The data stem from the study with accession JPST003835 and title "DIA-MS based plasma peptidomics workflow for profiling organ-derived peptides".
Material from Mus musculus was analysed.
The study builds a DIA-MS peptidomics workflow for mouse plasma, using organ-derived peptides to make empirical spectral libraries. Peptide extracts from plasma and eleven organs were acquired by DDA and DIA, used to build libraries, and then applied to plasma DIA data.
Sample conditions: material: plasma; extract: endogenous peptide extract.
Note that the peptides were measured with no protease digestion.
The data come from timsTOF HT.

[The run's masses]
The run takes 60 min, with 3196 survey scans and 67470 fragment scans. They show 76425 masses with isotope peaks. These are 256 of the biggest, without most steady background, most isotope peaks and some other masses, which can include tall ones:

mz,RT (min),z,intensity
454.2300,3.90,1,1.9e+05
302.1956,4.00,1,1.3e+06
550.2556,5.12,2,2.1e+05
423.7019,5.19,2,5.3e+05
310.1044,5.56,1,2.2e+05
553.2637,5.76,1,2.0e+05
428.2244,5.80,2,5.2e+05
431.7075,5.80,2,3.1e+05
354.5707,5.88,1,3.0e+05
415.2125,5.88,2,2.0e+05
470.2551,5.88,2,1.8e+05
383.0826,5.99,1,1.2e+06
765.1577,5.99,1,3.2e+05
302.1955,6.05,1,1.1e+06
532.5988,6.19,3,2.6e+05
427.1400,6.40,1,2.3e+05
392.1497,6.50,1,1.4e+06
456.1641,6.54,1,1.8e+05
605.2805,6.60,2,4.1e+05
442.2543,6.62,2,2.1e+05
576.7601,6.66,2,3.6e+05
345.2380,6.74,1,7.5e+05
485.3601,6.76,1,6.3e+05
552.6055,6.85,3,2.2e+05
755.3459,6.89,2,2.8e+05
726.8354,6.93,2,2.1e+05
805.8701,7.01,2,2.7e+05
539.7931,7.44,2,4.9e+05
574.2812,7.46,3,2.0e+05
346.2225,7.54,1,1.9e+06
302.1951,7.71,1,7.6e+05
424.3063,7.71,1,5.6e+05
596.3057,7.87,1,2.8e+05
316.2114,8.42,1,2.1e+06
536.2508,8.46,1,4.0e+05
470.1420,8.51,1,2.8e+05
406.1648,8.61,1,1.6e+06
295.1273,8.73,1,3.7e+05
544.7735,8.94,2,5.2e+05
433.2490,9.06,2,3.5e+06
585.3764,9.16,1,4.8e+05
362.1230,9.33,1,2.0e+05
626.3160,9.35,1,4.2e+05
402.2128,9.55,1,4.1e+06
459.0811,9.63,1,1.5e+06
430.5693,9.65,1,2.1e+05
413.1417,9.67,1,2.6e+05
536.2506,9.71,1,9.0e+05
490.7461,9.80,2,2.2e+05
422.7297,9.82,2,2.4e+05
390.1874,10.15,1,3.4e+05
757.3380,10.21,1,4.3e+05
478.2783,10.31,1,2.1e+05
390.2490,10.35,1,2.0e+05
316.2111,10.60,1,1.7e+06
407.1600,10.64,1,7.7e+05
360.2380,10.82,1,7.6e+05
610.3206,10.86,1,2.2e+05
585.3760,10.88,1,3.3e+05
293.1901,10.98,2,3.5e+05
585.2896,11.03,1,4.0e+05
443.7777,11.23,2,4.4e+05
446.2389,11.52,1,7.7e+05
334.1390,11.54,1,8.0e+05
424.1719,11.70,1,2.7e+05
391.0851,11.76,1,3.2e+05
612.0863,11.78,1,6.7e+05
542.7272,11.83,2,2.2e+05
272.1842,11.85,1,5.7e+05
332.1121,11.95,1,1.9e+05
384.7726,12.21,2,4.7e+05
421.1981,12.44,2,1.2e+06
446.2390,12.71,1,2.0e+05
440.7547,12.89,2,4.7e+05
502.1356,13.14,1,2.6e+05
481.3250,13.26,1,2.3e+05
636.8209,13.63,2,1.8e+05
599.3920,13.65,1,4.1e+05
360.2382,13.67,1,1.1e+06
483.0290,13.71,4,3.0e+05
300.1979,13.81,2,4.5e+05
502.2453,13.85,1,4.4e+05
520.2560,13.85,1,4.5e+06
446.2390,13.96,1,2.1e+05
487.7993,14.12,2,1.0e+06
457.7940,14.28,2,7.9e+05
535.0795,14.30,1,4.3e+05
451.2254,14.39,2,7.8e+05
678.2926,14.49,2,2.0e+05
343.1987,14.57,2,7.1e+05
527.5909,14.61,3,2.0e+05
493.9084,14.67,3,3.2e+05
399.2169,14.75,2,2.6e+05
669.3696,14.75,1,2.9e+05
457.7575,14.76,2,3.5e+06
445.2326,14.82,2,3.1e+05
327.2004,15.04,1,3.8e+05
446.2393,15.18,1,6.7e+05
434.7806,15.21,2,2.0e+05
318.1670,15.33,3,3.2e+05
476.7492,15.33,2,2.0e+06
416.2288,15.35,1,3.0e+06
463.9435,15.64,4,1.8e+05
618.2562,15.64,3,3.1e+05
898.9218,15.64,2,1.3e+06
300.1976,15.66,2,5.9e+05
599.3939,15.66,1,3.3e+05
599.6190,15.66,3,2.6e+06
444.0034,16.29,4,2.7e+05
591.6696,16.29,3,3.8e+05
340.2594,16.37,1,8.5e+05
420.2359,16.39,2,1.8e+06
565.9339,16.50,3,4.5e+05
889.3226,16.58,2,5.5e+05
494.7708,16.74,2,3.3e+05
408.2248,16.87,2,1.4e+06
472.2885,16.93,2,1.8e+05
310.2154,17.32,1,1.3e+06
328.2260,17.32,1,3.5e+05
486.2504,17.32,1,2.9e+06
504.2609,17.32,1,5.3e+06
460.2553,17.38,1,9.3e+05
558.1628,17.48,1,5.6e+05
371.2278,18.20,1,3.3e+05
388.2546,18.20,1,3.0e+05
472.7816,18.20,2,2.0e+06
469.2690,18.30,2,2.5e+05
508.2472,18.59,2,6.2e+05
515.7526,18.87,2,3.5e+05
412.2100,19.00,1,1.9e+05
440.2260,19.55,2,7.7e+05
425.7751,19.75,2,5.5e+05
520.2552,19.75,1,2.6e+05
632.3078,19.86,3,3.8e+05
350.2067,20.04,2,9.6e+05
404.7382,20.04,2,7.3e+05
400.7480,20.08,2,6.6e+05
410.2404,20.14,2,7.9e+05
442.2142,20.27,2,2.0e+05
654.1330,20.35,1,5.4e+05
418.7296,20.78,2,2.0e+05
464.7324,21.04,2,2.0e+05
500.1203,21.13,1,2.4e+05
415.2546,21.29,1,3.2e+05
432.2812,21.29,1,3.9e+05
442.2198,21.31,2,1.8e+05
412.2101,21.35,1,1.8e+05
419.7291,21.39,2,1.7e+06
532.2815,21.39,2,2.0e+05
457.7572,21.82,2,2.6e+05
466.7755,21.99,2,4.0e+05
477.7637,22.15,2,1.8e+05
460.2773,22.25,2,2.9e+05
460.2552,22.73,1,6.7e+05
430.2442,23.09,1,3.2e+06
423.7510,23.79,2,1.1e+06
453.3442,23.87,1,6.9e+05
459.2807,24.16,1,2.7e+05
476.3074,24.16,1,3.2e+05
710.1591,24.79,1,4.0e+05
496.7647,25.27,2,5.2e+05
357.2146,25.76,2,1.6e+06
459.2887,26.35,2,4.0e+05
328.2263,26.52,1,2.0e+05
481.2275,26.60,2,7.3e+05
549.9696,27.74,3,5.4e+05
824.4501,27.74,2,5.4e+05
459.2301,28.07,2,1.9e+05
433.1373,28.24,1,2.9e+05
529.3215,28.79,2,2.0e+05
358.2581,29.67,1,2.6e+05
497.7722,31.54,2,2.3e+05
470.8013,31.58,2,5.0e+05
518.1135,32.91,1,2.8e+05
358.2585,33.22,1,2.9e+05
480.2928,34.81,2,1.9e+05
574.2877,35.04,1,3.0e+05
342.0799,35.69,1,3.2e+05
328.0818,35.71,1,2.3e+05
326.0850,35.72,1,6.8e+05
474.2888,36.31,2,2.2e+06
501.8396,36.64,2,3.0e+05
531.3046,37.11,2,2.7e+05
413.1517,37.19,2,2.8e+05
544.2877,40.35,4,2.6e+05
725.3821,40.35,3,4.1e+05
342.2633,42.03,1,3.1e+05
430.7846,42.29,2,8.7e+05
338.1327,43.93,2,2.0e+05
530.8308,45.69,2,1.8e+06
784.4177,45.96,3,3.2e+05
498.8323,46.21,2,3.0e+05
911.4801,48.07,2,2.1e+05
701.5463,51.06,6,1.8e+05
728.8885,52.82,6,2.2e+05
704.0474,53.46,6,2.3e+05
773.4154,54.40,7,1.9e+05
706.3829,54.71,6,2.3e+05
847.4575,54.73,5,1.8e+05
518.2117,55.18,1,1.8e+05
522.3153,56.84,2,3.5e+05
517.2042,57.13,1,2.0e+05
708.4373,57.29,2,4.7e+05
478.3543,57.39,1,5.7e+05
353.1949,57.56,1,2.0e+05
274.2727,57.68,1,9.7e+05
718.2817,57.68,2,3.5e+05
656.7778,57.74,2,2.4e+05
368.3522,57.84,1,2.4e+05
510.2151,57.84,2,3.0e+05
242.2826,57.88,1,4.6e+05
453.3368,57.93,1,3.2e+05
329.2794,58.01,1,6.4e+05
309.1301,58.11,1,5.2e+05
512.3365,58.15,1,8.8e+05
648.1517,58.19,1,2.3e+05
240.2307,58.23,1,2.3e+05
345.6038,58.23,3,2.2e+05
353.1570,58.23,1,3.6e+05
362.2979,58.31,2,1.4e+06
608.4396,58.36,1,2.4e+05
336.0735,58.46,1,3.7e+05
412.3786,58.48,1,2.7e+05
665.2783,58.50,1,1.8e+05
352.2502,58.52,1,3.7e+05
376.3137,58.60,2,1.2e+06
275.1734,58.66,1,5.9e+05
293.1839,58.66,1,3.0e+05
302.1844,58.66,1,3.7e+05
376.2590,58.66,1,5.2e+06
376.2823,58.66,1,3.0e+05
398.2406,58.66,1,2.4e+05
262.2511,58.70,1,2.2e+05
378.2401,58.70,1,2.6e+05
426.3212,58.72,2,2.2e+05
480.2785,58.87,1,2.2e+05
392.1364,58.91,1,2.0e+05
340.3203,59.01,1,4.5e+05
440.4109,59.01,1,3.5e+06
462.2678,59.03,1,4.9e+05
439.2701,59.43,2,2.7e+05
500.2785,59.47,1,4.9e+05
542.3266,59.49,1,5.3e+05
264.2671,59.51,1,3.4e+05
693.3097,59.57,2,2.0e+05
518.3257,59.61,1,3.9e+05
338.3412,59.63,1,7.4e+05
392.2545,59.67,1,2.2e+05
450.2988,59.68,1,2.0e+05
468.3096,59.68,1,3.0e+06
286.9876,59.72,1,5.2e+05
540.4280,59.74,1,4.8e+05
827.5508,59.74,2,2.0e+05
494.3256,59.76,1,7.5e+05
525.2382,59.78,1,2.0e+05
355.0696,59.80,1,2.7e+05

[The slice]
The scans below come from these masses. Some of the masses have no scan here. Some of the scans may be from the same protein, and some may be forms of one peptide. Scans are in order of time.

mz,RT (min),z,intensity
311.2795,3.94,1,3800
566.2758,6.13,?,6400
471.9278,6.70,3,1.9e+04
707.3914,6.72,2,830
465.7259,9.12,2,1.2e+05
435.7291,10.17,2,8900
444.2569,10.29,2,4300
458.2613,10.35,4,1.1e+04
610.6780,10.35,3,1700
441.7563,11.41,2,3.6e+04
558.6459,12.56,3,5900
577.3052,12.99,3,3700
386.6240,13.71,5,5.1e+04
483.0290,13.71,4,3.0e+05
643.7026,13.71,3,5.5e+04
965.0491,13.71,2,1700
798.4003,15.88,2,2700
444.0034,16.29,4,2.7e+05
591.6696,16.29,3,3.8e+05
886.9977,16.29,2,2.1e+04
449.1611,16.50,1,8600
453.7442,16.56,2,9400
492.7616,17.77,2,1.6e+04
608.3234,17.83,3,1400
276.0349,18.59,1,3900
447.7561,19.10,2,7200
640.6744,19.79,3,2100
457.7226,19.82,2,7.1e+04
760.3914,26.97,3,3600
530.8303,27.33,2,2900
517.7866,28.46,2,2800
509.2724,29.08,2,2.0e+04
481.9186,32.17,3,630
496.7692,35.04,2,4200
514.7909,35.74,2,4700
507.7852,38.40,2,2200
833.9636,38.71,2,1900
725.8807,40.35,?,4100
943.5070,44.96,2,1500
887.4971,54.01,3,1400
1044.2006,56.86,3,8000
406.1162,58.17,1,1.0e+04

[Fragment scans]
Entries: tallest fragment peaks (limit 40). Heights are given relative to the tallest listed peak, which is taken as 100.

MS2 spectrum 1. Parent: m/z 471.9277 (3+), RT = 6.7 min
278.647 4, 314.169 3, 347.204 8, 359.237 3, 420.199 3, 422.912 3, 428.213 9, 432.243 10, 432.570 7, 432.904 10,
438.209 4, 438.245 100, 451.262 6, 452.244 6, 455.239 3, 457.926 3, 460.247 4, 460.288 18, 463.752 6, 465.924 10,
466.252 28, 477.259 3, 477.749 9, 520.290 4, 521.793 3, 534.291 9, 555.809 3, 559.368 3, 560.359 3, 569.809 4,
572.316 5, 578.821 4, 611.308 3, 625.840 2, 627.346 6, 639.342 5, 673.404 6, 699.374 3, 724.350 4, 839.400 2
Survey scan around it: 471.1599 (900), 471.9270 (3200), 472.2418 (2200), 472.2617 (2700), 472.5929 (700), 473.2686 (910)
Assignments: 347.20 y3 | 460.29 y4 | 673.40 y6 | 572.32 y10++ | 278.65 b4++ | 314.17 b5++ | 428.21 b7++ | 477.75 b8++ | 534.29 b9++ | 569.81 b10++ | 724.35 b6-NH3 | 639.34 b11-NH3++ | 465.92 parent-H2O+++ | 466.25 parent-NH3+++
Putative peptide: NRERANNVLART
Est. probability: 99%
From: Coagulation factor X (F10, O88947)

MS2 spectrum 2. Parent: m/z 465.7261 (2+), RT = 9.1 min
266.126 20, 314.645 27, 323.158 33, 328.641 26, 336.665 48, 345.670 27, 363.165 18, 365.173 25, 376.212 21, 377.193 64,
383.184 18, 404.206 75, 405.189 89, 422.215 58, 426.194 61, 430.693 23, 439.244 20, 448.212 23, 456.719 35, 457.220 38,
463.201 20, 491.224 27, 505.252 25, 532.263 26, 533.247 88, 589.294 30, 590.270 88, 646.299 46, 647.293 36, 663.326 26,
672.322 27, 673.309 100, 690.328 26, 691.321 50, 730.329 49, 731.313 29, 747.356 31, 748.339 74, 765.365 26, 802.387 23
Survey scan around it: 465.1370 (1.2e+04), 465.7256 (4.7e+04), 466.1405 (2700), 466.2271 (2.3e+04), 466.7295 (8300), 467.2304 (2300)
Assignments: 646.30 y6 | 802.39 y8 | 422.22 b4 | 765.37 b8 | 383.18 b8++ | 363.17 y4-H2O | 491.22 y5-H2O | 314.65 y6-H2O++ | 404.21 b4-H2O | 405.19 b4-NH3 | 532.26 b5-H2O | 533.25 b5-NH3 | 590.27 b6-NH3 | 690.33 b7-H2O | 691.32 b7-NH3 | 345.67 b7-H2O++ | 747.36 b8-H2O | 748.34 b8-NH3 | 456.72 parent-H2O++ | 266.13 internal HQ | 457.22 parent-H2O++ isotope
Putative peptide: QGVHQGTGF
Est. probability: 99%
From: Translin (Tsn, Q62348)

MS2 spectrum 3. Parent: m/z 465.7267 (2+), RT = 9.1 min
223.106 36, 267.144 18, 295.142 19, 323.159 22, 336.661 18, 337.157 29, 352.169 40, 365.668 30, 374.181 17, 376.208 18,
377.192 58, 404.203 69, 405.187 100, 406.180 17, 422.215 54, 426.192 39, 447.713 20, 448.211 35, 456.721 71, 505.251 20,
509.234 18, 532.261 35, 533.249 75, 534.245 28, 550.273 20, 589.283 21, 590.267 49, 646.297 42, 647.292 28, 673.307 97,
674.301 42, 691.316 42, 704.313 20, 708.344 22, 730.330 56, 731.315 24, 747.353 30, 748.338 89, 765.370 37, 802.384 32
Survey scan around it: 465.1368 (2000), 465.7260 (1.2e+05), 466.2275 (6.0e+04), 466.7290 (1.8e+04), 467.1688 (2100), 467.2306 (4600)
The same precursor as scan 2 and at about the same time. Recurring here: that scan's b4, b8, y6 and y8.
Assignments: 223.11 y2 | 509.23 y5 | 646.30 y6 | 802.38 y8 | 422.22 b4 | 550.27 b5 | 708.34 b7 | 765.37 b8 | 267.14 b3-H2O | 404.20 b4-H2O | 405.19 b4-NH3 | 532.26 b5-H2O | 533.25 b5-NH3 | 589.28 b6-H2O | 590.27 b6-NH3 | 295.14 b6-H2O++ | 691.32 b7-NH3 | 747.35 b8-H2O | 748.34 b8-NH3 | 374.18 b8-H2O++ | 456.72 parent-H2O++
Putative peptide: QGVHQGTGF
Est. probability: 99%
From: Translin (Tsn, Q62348)

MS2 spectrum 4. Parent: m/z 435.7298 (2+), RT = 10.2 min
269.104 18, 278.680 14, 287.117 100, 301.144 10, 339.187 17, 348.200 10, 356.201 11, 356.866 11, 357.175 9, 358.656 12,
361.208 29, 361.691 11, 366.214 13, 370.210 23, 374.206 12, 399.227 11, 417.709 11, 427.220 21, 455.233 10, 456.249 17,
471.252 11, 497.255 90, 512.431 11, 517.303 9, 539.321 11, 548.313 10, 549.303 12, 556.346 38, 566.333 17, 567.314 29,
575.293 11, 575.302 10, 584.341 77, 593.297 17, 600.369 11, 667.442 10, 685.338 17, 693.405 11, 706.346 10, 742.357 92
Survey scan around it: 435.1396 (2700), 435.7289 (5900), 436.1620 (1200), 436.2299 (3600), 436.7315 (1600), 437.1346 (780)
Assignments: 287.12 y2 | 497.26 y4 | 685.34 y6 | 742.36 y7 | 374.21 b4 | 471.25 b5 | 584.34 b6 | 361.21 b7++ | 357.18 b4-NH3 | 566.33 b6-H2O | 567.31 b6-NH3 | 556.35 a6 | 427.22 parent-NH3++ | 399.23 internal STPL
Putative peptide: KGSTPLHM
Est. probability: 99%
From: Receptor-interacting serine/threonine-protein kinase 4 (Ripk4, Q9ERK0)

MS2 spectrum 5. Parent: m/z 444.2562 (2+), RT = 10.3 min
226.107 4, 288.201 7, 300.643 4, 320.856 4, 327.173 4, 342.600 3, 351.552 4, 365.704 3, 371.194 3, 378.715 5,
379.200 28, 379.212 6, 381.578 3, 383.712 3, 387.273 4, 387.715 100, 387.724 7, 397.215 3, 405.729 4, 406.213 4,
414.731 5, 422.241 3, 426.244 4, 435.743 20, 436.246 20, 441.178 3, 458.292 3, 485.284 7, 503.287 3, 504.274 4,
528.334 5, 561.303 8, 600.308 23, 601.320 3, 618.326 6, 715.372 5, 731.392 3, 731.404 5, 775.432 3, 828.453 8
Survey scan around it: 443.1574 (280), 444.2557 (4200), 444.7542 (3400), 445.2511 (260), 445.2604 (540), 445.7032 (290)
Assignments: 288.20 y2 | 561.30 y5 | 618.33 y6 | 731.40 y7 | 485.28 b5 | 600.31 b6 | 378.72 b7++ | 435.74 parent-NH3++ | 436.25 parent-NH3++ isotope
Putative peptide: RLGASDRI
Est. probability: 45%
Close rivals: RGLGTDRL (40%)
The fragments do not clearly separate these candidates.

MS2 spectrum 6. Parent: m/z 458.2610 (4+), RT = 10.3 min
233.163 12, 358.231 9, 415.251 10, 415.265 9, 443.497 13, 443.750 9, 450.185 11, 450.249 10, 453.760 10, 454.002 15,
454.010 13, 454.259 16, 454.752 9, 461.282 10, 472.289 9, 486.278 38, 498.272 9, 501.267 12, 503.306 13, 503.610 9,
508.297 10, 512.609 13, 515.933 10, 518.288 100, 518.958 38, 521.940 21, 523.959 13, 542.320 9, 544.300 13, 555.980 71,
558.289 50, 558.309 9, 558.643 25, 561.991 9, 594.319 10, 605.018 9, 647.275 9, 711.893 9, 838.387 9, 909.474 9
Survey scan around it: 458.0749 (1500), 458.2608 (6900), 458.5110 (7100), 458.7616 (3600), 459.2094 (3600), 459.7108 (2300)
Assignments: 503.31 y4 | 358.23 y6++ | 415.25 y7++ | 523.96 y13+++ | 501.27 b8++ | 558.29 b9++ | 518.96 b13+++ | 486.28 y4-NH3 | 233.16 a2 | 453.76 parent-H2O++++ | 454.00 parent-NH3++++ | 454.01 parent-H2O++++ isotope | 454.26 parent-H2O++++ 2nd isotope
Putative peptide: FINRERANNVLARTR
Est. probability: 90%
From: Coagulation factor X (F10, O88947)

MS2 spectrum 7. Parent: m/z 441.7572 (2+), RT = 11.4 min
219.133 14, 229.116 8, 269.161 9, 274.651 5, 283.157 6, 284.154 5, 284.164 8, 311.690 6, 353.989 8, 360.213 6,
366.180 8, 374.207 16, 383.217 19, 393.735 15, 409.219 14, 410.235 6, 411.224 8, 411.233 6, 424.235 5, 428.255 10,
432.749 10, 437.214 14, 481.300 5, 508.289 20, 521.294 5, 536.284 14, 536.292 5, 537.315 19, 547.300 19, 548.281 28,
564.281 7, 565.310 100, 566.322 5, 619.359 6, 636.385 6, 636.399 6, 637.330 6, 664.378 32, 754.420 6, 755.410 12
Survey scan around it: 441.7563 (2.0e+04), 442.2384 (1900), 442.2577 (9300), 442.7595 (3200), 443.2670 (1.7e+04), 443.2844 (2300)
Assignments: 219.13 y2 | 754.42 y7 | 428.26 b4 | 565.31 b5 | 283.16 b5++ | 664.38 b6 | 383.22 b7++ | 410.24 b4-H2O | 411.22 b4-NH3 | 547.30 b5-H2O | 548.28 b5-NH3 | 374.21 b7-H2O++ | 537.32 a5 | 636.39 a6 | 432.75 parent-H2O++ | 366.18 internal EHV | 437.21 internal GLEH
Putative peptide: KGLEHVTV
Est. probability: 98%
From: Transcription and mRNA export factor ENY2 (Eny2, Q9JIX0)

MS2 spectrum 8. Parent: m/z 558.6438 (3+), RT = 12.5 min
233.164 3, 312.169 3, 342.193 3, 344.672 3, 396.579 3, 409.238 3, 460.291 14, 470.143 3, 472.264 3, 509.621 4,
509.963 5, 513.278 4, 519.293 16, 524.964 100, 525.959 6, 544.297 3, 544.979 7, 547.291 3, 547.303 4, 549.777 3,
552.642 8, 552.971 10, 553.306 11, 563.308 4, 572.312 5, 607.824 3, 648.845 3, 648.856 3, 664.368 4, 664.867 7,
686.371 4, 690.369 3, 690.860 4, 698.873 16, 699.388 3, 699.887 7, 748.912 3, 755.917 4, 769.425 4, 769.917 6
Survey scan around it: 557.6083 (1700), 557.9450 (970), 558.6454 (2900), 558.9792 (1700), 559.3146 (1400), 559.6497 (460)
Compared with scan 1, the neutral mass is about 260.15 Da heavier. Recurring here: that scan's y4 and y10++. Shifted by that mass, divided by the ion's charge: scan 1's b8++ to 607.82 (b10++ here), b9++ to 664.37 (b11++ here), b10++ to 699.89 (b12++ here).
Assignments: 460.29 y4 | 572.31 y10++ | 509.62 y13+++ | 607.82 b10++ | 664.37 b11++ | 699.89 b12++ | 563.31 y10-H2O++ | 698.87 y12-NH3++ | 549.78 b9-NH3++ | 233.16 a2 | 552.64 parent-H2O+++ | 552.97 parent-NH3+++ | 513.28 internal INRE | 553.31 parent-NH3+++ isotope
Putative peptide: FINRERANNVLART
Est. probability: 90%
From: Coagulation factor X (F10, O88947)

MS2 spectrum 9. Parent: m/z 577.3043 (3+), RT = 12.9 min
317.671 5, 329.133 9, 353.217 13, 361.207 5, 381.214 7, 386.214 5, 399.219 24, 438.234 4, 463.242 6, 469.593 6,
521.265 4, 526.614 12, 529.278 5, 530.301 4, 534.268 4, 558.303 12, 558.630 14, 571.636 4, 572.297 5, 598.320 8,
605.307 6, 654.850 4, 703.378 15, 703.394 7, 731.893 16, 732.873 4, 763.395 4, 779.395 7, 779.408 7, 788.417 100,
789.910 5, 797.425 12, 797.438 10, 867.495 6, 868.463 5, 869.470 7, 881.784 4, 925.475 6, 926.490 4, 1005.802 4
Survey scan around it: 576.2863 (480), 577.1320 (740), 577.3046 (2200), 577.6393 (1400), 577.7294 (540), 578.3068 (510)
Assignments: 317.67 y6++ | 763.40 y7 | 598.32 y11++ | 788.42 y15++ | 558.30 y16+++ | 438.23 b5 | 797.43 b8 | 779.41 b8-H2O | 571.64 parent-NH3+++ | 381.21 internal PSVP | 530.30 internal PVYGL
Putative peptide: GPSVPPVYGLEVSDVSK
Est. probability: 75%
From: tRNA dimethylallyltransferase (Trit1, Q80UN9), if the peptide is right

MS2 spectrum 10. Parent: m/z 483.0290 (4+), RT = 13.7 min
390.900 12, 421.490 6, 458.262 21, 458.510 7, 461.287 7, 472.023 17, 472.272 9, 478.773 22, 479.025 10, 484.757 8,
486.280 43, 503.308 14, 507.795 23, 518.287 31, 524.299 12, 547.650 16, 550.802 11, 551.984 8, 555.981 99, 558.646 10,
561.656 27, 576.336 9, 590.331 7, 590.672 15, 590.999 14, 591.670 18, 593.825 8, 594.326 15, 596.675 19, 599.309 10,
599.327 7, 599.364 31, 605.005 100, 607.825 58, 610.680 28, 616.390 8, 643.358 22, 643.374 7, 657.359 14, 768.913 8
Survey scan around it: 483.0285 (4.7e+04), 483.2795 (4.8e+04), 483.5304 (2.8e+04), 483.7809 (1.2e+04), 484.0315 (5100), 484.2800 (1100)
Relative to scan 6, the neutral mass is about 99.07 Da heavier. Recurring here: that scan's y4. Moved by the same mass, divided by the ion's charge: that scan's b8++ to 550.80 (b9++ here), b9++ to 607.83 (b10++ here), b13+++ to 551.98 (b14+++ here).
Assignments: 503.31 y4 | 616.39 y5 | 472.27 y8++ | 507.80 y9++ | 390.90 y10+++ | 561.66 y14+++ | 610.68 y15+++ | 458.26 b7++ | 550.80 b9++ | 607.83 b10++ | 657.36 b11++ | 551.98 b14+++ | 486.28 y4-NH3 | 599.36 y5-NH3 | 599.31 b10-NH3++ | 478.77 parent-NH3++++ | 479.03 parent-NH3++++ isotope
Putative peptide: VFINRERANNVLARTR
Est. probability: 99%
From: Coagulation factor X (F10, O88947)

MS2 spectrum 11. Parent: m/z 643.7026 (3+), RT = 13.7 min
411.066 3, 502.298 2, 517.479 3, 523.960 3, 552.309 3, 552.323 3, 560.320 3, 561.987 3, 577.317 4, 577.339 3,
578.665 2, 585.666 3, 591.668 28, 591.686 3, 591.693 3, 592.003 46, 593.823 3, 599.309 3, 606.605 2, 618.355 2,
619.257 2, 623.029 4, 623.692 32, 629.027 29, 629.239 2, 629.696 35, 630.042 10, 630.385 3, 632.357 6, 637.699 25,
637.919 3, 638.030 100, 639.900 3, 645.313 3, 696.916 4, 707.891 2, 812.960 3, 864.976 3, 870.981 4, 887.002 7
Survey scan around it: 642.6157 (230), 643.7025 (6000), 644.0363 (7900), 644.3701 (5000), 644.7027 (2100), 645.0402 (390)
Assignments: 523.96 y13+++ | 630.39 b5 | 577.34 y10-NH3++ | 599.31 b10-NH3++ | 637.70 parent-H2O+++ | 638.03 parent-NH3+++
Putative peptide: VFINRERANNVLARTR
Est. probability: 60%
From: Coagulation factor X (F10, O88947), if the peptide is right

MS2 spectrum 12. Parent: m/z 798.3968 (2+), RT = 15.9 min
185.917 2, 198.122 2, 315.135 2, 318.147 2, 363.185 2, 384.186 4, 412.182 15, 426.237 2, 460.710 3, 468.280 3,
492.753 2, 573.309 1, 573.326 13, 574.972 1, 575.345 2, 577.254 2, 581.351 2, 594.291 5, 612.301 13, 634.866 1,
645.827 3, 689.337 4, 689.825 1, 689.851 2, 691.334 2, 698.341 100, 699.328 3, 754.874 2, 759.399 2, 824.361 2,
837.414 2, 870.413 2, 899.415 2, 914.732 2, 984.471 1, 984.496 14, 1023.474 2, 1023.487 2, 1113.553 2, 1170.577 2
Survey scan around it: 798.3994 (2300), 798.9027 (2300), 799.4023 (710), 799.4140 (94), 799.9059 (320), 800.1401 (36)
Assignments: 363.19 y3 | 573.33 y5 | 759.40 y7 | 984.50 y9 | 492.75 y9++ | 1113.55 y10 | 1170.58 y11 | 698.34 y13++ | 754.87 y14++ | 426.24 b4 | 612.30 b6 | 837.41 b8 | 1023.47 b10 | 870.41 y8-NH3 | 689.34 y13-H2O++ | 689.83 y13-NH3++ | 594.29 b6-H2O | 691.33 b7-H2O | 412.18 internal PQGE | 468.28 internal PLEK
Putative peptide: SLPQGEPQGEPLEKS
Est. probability: 99%
From: Corneodesmosin (Cdsn, Q7TPC1), a common contaminant

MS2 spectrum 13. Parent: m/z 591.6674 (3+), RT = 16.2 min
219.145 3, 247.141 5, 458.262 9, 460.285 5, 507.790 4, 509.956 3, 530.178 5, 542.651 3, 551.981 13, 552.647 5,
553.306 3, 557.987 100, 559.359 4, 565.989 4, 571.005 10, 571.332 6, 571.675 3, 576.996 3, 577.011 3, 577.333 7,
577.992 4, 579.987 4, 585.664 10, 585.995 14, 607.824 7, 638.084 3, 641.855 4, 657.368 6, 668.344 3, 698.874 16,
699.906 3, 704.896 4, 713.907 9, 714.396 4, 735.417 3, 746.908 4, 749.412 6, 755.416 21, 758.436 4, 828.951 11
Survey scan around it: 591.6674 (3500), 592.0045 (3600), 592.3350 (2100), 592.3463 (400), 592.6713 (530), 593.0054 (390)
Relative to scan 8, the neutral mass is about 99.07 Da heavier. The peaks in common include scan 8's y4. Moved by the same mass, divided by the ion's charge: scan 8's b10++ to 657.37 (b11++ here), b11++ to 713.91 (b12++ here), b12++ to 749.41 (b13++ here).
Assignments: 460.29 y4 | 559.36 y5 | 507.79 y9++ | 247.14 b2 | 458.26 b7++ | 607.82 b10++ | 657.37 b11++ | 713.91 b12++ | 749.41 b13++ | 641.86 y11-NH3++ | 698.87 y12-NH3++ | 755.42 y13-NH3++ | 828.95 y14-NH3++ | 704.90 b12-H2O++ | 219.15 a2 | 585.66 parent-H2O+++ | 586.00 parent-NH3+++
Putative peptide: VFINRERANNVLART
Est. probability: 99%
From: Coagulation factor X (F10, O88947)

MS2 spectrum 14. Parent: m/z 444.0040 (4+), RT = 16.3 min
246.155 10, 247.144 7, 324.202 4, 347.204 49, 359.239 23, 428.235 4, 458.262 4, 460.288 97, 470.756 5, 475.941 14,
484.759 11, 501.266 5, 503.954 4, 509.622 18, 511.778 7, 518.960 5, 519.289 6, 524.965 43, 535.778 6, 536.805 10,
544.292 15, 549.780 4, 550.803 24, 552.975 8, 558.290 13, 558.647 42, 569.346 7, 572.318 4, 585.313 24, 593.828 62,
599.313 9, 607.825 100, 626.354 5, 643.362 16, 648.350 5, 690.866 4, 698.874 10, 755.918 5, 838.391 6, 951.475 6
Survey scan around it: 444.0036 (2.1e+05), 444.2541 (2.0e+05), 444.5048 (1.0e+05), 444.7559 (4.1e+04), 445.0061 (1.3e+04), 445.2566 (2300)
Same neutral mass as scan 13, in a different charge state and at about the same time. The peaks in common include scan 13's b2, b7++, b10++ and y4.
Assignments: 347.20 y3 | 460.29 y4 | 572.32 y10++ | 509.62 y13+++ | 558.65 y14+++ | 247.14 b2 | 458.26 b7++ | 550.80 b9++ | 607.83 b10++ | 698.87 y12-NH3++ | 599.31 b10-NH3++ | 648.35 b11-H2O++
Putative peptide: VFINRERANNVLART
Est. probability: 99%
From: Coagulation factor X (F10, O88947)

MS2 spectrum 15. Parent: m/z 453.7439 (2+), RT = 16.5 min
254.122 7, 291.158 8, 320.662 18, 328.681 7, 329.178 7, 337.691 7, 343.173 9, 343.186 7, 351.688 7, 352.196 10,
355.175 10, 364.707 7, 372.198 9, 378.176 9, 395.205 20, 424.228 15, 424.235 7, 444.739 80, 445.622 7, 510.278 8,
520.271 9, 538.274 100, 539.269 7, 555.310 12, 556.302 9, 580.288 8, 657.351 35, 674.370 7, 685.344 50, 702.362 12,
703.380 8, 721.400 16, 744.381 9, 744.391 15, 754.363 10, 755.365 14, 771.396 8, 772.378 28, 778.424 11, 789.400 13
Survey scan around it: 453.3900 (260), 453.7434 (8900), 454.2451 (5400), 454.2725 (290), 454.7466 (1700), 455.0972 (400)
Assignments: 721.40 y6 | 778.42 y7 | 702.36 b6 | 351.69 b6++ | 789.40 b7 | 395.21 b7++ | 703.38 y6-H2O | 352.20 y6-H2O++ | 424.23 b4-NH3 | 538.27 b5-NH3 | 685.34 b6-NH3 | 343.17 b6-NH3++ | 771.40 b7-H2O | 772.38 b7-NH3 | 674.37 a6 | 444.74 parent-H2O++
Putative peptide: QGVRNFSV
Est. probability: 95%
From: Methenyltetrahydrofolate synthase domain-containing protein (Mthfsd, Q3URQ7)

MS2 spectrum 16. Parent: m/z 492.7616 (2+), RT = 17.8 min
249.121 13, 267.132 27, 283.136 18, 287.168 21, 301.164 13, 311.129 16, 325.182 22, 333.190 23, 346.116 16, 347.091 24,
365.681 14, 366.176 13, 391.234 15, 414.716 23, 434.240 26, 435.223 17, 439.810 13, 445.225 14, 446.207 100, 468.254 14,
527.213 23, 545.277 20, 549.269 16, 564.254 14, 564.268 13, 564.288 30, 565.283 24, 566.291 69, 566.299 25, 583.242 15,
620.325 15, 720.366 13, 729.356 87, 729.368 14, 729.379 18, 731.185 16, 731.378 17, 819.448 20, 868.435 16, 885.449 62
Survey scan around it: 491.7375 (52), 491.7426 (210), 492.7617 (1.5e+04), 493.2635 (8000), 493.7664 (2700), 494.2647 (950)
Assignments: 267.13 y2 | 566.29 y5 | 729.36 y6 | 414.72 y7++ | 885.45 y8 | 819.45 b8 | 249.12 y2-H2O | 434.24 y4-H2O | 435.22 y4-NH3 | 549.27 y5-NH3 | 868.44 y8-NH3
Putative peptide: VGVYNGKTF
Est. probability: 99%
From: Small ribosomal subunit protein uS19 (Rps15, P62843)

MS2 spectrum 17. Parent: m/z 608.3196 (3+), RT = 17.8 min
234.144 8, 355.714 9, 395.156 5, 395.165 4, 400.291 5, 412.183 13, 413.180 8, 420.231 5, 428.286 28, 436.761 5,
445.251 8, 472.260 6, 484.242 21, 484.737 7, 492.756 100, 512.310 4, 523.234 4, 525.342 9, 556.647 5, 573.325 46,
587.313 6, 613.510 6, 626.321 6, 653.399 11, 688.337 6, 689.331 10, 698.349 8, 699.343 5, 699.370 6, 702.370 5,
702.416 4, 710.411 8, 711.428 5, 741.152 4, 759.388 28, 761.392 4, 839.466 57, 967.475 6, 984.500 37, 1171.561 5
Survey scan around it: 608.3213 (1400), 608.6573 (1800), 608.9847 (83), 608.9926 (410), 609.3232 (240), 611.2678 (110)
Relative to scan 12, this peptide measures about 227.16 Da heavier. Shared peaks include scan 12's y5, y7, y9, y9++ and y13++. Shifted by that mass: scan 12's b4 to 653.40 (b6 here), b6 to 839.47 (b8 here).
Assignments: 234.14 y2 | 573.33 y5 | 702.37 y6 | 759.39 y7 | 984.50 y9 | 492.76 y9++ | 698.35 y13++ | 428.29 b4 | 525.34 b5 | 653.40 b6 | 710.41 b7 | 355.71 b7++ | 839.47 b8 | 420.23 b8++ | 967.48 y9-NH3 | 484.24 y9-NH3++ | 689.33 y13-H2O++ | 400.29 a4 | 412.18 internal PQGE
Putative peptide: KVSLPQGEPQGEPLEKS
Est. probability: 99%
From: Corneodesmosin (Cdsn, Q7TPC1), a common contaminant

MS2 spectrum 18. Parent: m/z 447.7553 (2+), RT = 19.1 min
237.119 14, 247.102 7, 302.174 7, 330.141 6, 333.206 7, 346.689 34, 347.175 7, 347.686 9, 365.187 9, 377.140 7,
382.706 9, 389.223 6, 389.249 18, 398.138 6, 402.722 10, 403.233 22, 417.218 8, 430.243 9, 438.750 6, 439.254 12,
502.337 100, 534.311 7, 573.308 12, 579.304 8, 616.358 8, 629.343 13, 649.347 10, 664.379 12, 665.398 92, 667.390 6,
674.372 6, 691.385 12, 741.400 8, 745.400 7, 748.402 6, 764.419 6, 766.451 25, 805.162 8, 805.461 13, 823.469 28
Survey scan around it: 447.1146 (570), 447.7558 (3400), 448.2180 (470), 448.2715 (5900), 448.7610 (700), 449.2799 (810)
Assignments: 389.25 y3 | 502.34 y4 | 665.40 y5 | 333.21 y5++ | 766.45 y6 | 823.47 y7 | 805.46 y7-H2O | 403.23 y7-H2O++ | 745.40 b7-H2O | 438.75 parent-H2O++
Putative peptide: AGTYIRTL
Est. probability: 99%
From: H/ACA ribonucleoprotein complex subunit DKC1 (Dkc1, Q9ESX5)

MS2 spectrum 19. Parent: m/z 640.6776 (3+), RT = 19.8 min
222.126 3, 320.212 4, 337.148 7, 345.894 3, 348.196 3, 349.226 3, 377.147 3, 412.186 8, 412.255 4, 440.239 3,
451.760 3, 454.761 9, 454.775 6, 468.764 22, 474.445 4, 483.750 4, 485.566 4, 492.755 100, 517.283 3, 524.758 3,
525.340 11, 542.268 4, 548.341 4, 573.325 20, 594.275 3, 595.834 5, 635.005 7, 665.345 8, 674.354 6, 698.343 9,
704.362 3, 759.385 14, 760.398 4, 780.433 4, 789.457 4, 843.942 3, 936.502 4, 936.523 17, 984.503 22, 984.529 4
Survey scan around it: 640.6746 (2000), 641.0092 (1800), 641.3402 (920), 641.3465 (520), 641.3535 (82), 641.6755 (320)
Against scan 17, this peptide measures about 97.07 Da heavier. Recurring here: scan 17's y5, y7, y9, y9++ and y13++. Moved by the same mass, divided by the ion's charge: that scan's b8 to 936.52 (b9 here), b8++ to 468.76 (b9++ here).
Assignments: 573.33 y5 | 759.39 y7 | 984.50 y9 | 492.76 y9++ | 698.34 y13++ | 412.26 b4 | 525.34 b5 | 936.52 b9 | 468.76 b9++ | 517.28 b10++ | 674.35 b13++ | 843.94 b16++ | 483.75 y9-H2O++ | 789.46 b8-H2O | 665.35 b13-H2O++ | 635.01 parent-NH3+++ | 412.19 internal PQGE
Putative peptide: PKVSLPQGEPQGEPLEKS
Est. probability: 90%
From: Corneodesmosin (Cdsn, Q7TPC1), a common contaminant

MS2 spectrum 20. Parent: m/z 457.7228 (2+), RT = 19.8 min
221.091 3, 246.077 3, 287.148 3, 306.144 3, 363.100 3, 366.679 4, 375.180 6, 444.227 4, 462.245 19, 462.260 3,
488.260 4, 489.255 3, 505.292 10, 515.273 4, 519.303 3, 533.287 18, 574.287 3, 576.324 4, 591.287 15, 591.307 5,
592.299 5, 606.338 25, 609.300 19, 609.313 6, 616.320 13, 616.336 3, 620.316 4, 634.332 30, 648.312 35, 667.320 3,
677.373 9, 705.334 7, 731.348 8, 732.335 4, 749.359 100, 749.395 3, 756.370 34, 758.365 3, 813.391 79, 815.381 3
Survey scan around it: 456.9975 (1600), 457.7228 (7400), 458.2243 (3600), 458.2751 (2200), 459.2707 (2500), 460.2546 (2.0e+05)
Assignments: 609.30 y5 | 756.37 y6 | 813.39 y7 | 306.14 b3 | 462.25 b4 | 533.29 b5 | 634.33 b6 | 749.36 b7 | 375.18 b7++ | 591.29 y5-H2O | 515.27 b5-H2O | 616.32 b6-H2O | 731.35 b7-H2O | 732.34 b7-NH3 | 505.29 a5 | 606.34 a6
Putative peptide: TGFRATDF
Est. probability: 99%
From: SEC24 homolog D, COPII coat complex component (Sec24d, Q6NXL1)

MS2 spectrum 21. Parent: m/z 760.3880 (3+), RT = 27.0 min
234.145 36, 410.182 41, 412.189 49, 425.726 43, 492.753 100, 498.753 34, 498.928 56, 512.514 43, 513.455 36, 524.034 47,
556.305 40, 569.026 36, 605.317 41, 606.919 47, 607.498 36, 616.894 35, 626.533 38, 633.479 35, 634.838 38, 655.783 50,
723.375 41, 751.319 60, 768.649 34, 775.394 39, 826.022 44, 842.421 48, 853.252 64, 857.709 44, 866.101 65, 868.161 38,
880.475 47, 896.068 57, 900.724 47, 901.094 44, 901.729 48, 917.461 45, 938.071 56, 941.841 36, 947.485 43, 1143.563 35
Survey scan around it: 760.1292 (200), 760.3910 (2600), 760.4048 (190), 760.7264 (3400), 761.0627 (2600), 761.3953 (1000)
Assignments: 234.15 y2 | 492.75 y9++ | 556.31 y5-NH3
Putative peptide: LMDPKVSLPQGEPQGEPLEKS
Est. probability: 50%
From: Corneodesmosin (Cdsn, Q7TPC1), a common contaminant, if the peptide is right

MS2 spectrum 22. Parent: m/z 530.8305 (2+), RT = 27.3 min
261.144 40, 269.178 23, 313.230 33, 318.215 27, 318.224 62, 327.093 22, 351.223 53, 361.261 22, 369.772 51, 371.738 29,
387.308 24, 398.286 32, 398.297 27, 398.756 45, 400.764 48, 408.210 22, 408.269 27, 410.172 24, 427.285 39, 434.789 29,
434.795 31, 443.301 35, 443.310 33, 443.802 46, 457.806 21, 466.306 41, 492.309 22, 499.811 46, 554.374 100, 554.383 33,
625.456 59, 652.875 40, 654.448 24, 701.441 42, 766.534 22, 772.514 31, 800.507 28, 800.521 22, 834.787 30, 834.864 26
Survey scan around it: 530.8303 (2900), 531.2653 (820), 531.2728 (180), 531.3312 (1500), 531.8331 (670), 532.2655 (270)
Assignments: 261.14 y2 | 408.21 y3 | 554.37 b5 | 800.51 b7 | 400.76 b7++ | 408.27 b4-H2O | 269.18 b5-NH3++ | 318.22 b6-H2O++ | 772.51 a7
Putative peptide: RGVLKVFLE
Est. probability: 80%
From: Histone H4 (H4c1, P62806), if the peptide is right

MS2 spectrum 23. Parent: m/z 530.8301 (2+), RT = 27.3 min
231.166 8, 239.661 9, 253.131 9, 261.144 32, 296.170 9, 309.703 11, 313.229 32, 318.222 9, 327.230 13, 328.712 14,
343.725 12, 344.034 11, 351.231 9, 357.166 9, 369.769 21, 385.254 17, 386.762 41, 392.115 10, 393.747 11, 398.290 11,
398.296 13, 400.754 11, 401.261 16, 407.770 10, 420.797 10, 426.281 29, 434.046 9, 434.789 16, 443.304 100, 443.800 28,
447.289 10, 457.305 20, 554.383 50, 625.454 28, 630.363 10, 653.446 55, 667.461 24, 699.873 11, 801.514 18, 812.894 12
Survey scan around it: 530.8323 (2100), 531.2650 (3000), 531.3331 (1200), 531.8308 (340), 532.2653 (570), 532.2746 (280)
Assignments: 261.14 y2 | 426.28 b4 | 554.38 b5 | 653.45 b6 | 327.23 b6++ | 400.75 b7++ | 457.31 b8++ | 296.17 b3-NH3 | 318.22 b6-H2O++ | 398.29 a4 | 625.45 a6
Putative peptide: RGVLKVFLE
Est. probability: 98%
From: Histone H4 (H4c1, P62806)

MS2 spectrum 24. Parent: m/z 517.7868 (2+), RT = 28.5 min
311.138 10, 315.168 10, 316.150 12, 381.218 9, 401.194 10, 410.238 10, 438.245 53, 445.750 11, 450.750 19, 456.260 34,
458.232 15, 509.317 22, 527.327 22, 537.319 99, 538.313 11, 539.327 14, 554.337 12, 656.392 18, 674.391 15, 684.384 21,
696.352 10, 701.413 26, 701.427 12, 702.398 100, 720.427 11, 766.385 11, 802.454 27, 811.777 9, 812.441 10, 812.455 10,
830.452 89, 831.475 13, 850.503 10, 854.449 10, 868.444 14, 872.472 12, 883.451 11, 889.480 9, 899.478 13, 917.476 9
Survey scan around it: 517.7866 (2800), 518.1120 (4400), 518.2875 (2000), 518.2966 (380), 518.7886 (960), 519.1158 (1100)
Assignments: 456.26 b4 | 702.40 b6 | 830.45 b7 | 917.48 b8 | 315.17 y3-H2O | 316.15 y3-NH3 | 831.48 y7-NH3 | 438.25 b4-H2O | 537.32 b5-H2O | 684.38 b6-H2O | 812.44 b7-H2O | 899.48 b8-H2O | 802.45 a7
Putative peptide: EGLRVFQSV
Est. probability: 98%
From: Ras GTPase-activating protein 3 (Rasa3, Q60790)

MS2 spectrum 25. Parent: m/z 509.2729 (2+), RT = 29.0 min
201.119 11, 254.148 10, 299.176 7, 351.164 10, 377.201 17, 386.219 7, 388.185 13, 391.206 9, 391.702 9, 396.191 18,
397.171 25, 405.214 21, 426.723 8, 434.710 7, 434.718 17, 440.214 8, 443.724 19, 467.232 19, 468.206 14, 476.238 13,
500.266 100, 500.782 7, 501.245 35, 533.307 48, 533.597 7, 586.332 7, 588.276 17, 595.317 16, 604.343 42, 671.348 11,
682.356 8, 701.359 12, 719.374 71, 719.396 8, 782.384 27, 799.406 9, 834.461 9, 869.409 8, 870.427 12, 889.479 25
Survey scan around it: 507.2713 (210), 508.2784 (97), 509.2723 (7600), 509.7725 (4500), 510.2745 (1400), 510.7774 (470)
Assignments: 405.21 y3 | 533.31 y4 | 604.34 y5 | 719.37 y6 | 889.48 y8 | 299.18 b3 | 799.41 b7 | 443.72 b8++ | 586.33 y5-H2O | 701.36 y6-H2O | 396.19 b4-H2O | 397.17 b4-NH3 | 468.21 b5-NH3 | 595.32 b6-H2O | 782.38 b7-NH3 | 391.21 b7-H2O++ | 869.41 b8-NH3 | 434.72 b8-H2O++ | 500.27 parent-H2O++ | 386.22 internal AKW | 501.25 internal DAKW
Putative peptide: QGIDAKWSL
Est. probability: 99%
From: Enhancer of mRNA-decapping protein 3 (Edc3, Q8K2D3)

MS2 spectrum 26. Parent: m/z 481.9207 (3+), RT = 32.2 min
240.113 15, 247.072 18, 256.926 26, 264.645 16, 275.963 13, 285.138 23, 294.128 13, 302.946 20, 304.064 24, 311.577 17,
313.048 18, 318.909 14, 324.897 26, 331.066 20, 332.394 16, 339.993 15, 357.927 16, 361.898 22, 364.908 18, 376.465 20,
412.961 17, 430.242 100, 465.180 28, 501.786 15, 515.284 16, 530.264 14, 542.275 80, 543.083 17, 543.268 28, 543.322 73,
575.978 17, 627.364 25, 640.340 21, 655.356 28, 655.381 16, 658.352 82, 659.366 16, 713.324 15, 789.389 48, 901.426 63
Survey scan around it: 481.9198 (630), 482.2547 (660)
Assignments: 430.24 y4 | 543.32 y5 | 658.35 y6 | 789.39 y7 | 542.28 b5 | 655.36 b6 | 901.43 b8 | 640.34 y6-H2O | 627.36 a6
Putative peptide: THFGVLMDLPRSA
Est. probability: 90%
From: Adhesion G-protein coupled receptor G6 (Adgrg6, Q6F3F9)

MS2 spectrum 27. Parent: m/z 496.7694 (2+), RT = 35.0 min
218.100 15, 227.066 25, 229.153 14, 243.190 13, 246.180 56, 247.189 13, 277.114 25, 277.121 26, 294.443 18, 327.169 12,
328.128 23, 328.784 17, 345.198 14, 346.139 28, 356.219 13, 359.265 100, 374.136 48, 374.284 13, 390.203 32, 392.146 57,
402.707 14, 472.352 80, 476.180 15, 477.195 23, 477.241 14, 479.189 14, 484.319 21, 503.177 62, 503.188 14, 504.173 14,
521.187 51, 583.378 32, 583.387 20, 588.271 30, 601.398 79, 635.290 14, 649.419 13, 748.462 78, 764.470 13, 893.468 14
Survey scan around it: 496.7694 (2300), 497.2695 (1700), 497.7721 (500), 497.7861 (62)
Assignments: 246.18 y2 | 359.27 y3 | 472.35 y4 | 601.40 y5 | 748.46 y6 | 392.15 b3 | 521.19 b4 | 229.15 y2-NH3 | 583.38 y5-H2O | 227.07 b2-H2O | 374.14 b3-H2O | 503.18 b4-H2O | 277.12 internal FE | 356.22 internal EIL | 390.20 internal FEI
Putative peptide: EDFEILKV
Est. probability: 50%
Close rivals: EDFEIIKV (50%)
Mass alone cannot separate the I and L versions.
From: Serine/threonine-protein kinase MRCK alpha (Cdc42bpa, Q3UU96) (or a close relative)

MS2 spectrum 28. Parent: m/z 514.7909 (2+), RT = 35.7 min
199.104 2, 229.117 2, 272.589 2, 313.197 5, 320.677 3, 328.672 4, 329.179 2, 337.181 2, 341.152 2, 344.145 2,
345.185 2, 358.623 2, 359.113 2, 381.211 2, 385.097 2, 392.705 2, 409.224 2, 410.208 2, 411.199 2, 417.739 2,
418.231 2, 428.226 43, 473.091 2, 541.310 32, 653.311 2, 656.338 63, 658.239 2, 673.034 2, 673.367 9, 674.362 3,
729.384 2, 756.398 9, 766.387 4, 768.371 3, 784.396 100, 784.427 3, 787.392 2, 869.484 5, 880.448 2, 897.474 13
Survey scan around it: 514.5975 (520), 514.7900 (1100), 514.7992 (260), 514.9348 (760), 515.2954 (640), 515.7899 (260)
Assignments: 313.20 b3 | 428.23 b4 | 541.31 b5 | 656.34 b6 | 328.67 b6++ | 784.40 b7 | 392.71 b7++ | 897.47 b8 | 411.20 b4-NH3 | 766.39 b7-H2O | 880.45 b8-NH3 | 756.40 a7 | 869.48 a8 | 229.12 internal DL | 344.15 internal DLD
Putative peptide: RGVDLDQLL
Est. probability: 98%
From: Small ribosomal subunit protein uS19 (Rps15, P62843)

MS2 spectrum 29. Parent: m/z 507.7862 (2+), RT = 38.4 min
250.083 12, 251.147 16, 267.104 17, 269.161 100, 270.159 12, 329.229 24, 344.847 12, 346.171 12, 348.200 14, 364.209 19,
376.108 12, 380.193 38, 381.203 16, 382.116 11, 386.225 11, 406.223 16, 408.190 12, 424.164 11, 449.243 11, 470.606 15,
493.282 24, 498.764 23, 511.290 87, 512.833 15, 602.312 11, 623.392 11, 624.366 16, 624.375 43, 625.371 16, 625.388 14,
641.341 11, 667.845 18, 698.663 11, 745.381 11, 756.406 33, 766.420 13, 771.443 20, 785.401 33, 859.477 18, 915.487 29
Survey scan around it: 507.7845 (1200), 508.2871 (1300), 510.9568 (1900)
Assignments: 269.16 y2 | 511.29 y4 | 624.38 y5 | 771.44 y6 | 386.23 y6++ | 915.49 y8 | 380.19 y3-H2O | 493.28 y4-H2O | 449.24 y8-H2O++
Putative peptide: VGSFLLEHL
Est. probability: 99%
From: 5-phosphohydroxy-L-lysine phospho-lyase (Phykpl, Q8R1K4)

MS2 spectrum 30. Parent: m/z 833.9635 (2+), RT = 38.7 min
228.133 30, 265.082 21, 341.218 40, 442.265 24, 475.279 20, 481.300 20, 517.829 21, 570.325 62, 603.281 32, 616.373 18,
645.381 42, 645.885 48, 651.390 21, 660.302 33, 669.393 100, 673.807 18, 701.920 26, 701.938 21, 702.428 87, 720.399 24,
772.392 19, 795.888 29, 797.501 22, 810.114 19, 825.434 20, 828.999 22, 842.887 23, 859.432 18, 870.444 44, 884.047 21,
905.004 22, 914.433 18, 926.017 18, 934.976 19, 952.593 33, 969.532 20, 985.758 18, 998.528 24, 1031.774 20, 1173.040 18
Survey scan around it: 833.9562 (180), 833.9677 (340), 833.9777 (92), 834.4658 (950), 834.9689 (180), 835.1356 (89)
Assignments: 265.08 y2 | 603.28 y5 | 660.30 y6 | 870.44 y8 | 998.53 y9 | 720.40 y13++ | 228.13 b2 | 341.22 b3 | 442.27 b4 | 570.33 b5 | 669.39 b6 | 645.38 b12++ | 701.92 b13++ | 651.39 b6-H2O | 645.89 b12++ isotope
Putative peptide: NILTQVKPLGPQLMD
Est. probability: 99%
From: Corneodesmosin (Cdsn, Q7TPC1), a common contaminant

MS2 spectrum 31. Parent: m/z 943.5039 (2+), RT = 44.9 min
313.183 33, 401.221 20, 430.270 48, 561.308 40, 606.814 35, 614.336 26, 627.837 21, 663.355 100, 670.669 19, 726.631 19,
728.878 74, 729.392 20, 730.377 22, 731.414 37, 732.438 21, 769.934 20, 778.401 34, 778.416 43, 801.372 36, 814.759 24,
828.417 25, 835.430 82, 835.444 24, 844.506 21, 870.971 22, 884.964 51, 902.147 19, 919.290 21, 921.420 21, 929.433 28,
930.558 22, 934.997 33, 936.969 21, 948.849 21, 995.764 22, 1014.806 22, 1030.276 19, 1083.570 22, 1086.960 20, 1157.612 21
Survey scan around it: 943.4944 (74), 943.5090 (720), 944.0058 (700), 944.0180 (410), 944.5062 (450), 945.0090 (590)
Assignments: 430.27 y5 | 561.31 y6 | 731.41 y8 | 844.51 y9 | 801.37 b8 | 929.43 b10 | 606.81 b13++ | 663.36 b14++ | 728.88 b15++ | 778.42 b16++ | 835.43 b18++ | 884.96 b19++ | 935.00 parent-NH3++ | 401.22 internal GLMV
Putative peptide: AEDVGSNKGAIIGLMVGGVV
Est. probability: 99%
From: Amyloid-beta precursor protein (App, P12023)

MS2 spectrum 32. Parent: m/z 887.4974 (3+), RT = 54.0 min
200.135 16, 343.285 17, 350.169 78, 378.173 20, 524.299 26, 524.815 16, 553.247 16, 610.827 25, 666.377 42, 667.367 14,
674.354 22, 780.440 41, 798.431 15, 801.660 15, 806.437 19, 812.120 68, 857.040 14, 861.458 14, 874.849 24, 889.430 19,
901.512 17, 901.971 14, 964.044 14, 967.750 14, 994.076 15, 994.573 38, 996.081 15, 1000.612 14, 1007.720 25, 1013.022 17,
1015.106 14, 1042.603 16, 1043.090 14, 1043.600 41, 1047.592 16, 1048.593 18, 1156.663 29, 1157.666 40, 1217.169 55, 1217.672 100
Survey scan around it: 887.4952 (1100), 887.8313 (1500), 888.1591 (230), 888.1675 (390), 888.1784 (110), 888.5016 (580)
Assignments: 350.17 y3 | 674.35 y6 | 901.51 y8 | 1217.17 y22++ | 1047.59 b9 | 524.30 b9++ | 666.38 b12++ | 780.44 b14++ | 994.08 b18++ | 1042.60 b19++ | 798.43 y15-H2O++ | 1048.59 b9 isotope | 1217.67 y22++ isotope
Putative peptide: NLPEIPRNINIGDISIKVPNLPSF
Est. probability: 90%
From: AP-3 complex subunit sigma-1 (Ap3s1, Q9DCR2)

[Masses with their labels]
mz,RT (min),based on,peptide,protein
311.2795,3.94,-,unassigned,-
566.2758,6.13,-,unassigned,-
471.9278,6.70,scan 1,NRERANNVLART,F10
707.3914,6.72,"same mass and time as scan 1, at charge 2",NRERANNVLART,F10
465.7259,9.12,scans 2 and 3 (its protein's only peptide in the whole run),QGVHQGTGF,Tsn (rests on one peptide)
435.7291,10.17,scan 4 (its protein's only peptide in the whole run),KGSTPLHM,Ripk4 (rests on one peptide)
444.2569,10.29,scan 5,RLGASDRI (only a guess),-
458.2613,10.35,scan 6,FINRERANNVLARTR,F10
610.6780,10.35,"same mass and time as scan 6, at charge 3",FINRERANNVLARTR,F10
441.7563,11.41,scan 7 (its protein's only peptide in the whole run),KGLEHVTV,Eny2 (rests on one peptide)
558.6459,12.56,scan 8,FINRERANNVLART,F10
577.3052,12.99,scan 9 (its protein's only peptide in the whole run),GPSVPPVYGLEVSDVSK (uncertain),"Trit1, if the peptide is right (rests on one peptide)"
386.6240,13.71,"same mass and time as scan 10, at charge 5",VFINRERANNVLARTR,F10
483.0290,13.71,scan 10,VFINRERANNVLARTR,F10
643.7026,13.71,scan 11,VFINRERANNVLARTR (uncertain),"F10, if the peptide is right"
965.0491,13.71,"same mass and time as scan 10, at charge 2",VFINRERANNVLARTR,F10
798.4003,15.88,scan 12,SLPQGEPQGEPLEKS,"Cdsn, a contaminant"
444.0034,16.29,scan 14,VFINRERANNVLART,F10
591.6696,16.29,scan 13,VFINRERANNVLART,F10
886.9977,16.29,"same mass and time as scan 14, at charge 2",VFINRERANNVLART,F10
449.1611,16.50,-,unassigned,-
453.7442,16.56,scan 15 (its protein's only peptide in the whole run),QGVRNFSV,Mthfsd (rests on one peptide)
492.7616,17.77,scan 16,VGVYNGKTF,Rps15
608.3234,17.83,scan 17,KVSLPQGEPQGEPLEKS,"Cdsn, a contaminant"
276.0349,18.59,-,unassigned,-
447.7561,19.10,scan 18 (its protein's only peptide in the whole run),AGTYIRTL,Dkc1 (rests on one peptide)
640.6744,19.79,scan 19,PKVSLPQGEPQGEPLEKS,"Cdsn, a contaminant"
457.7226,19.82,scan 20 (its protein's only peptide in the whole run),TGFRATDF,Sec24d (rests on one peptide)
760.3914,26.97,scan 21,LMDPKVSLPQGEPQGEPLEKS (only a guess),"Cdsn, a contaminant, if the peptide is right"
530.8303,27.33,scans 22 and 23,RGVLKVFLE,H4c1
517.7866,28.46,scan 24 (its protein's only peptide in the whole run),EGLRVFQSV,Rasa3 (rests on one peptide)
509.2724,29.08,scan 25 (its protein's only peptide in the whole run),QGIDAKWSL,Edc3 (rests on one peptide)
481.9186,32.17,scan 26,THFGVLMDLPRSA,Adgrg6
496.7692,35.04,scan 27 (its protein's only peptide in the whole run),EDFEILKV (I or L uncertain),Cdc42bpa (or a close relative) (rests on one peptide)
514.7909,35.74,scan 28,RGVDLDQLL,Rps15
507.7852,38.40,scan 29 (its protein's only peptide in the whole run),VGSFLLEHL,Phykpl (rests on one peptide)
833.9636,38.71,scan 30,NILTQVKPLGPQLMD,"Cdsn, a contaminant"
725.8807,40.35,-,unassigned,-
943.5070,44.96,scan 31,AEDVGSNKGAIIGLMVGGVV,App
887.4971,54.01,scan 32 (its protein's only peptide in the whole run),NLPEIPRNINIGDISIKVPNLPSF,Ap3s1 (rests on one peptide)
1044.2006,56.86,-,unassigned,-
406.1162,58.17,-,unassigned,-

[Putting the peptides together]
- Scans 1, 6, 8, 10, 13 and 14: 5 peptides of Coagulation factor X (F10, O88947). These scans cover residues 24-39 of its 481 residues. Scan 11 may belong here too.
- Scans 12, 17, 19 and 30: 4 peptides of Corneodesmosin (Cdsn, Q7TPC1), a common contaminant. These scans cover residues 529-561 of its 561 residues. Scan 21 may belong here too.
- Scans 16 and 28: 2 peptides of Small ribosomal subunit protein uS19 (Rps15, P62843). These scans cover residues 18-26 and 94-102 of its 145 residues.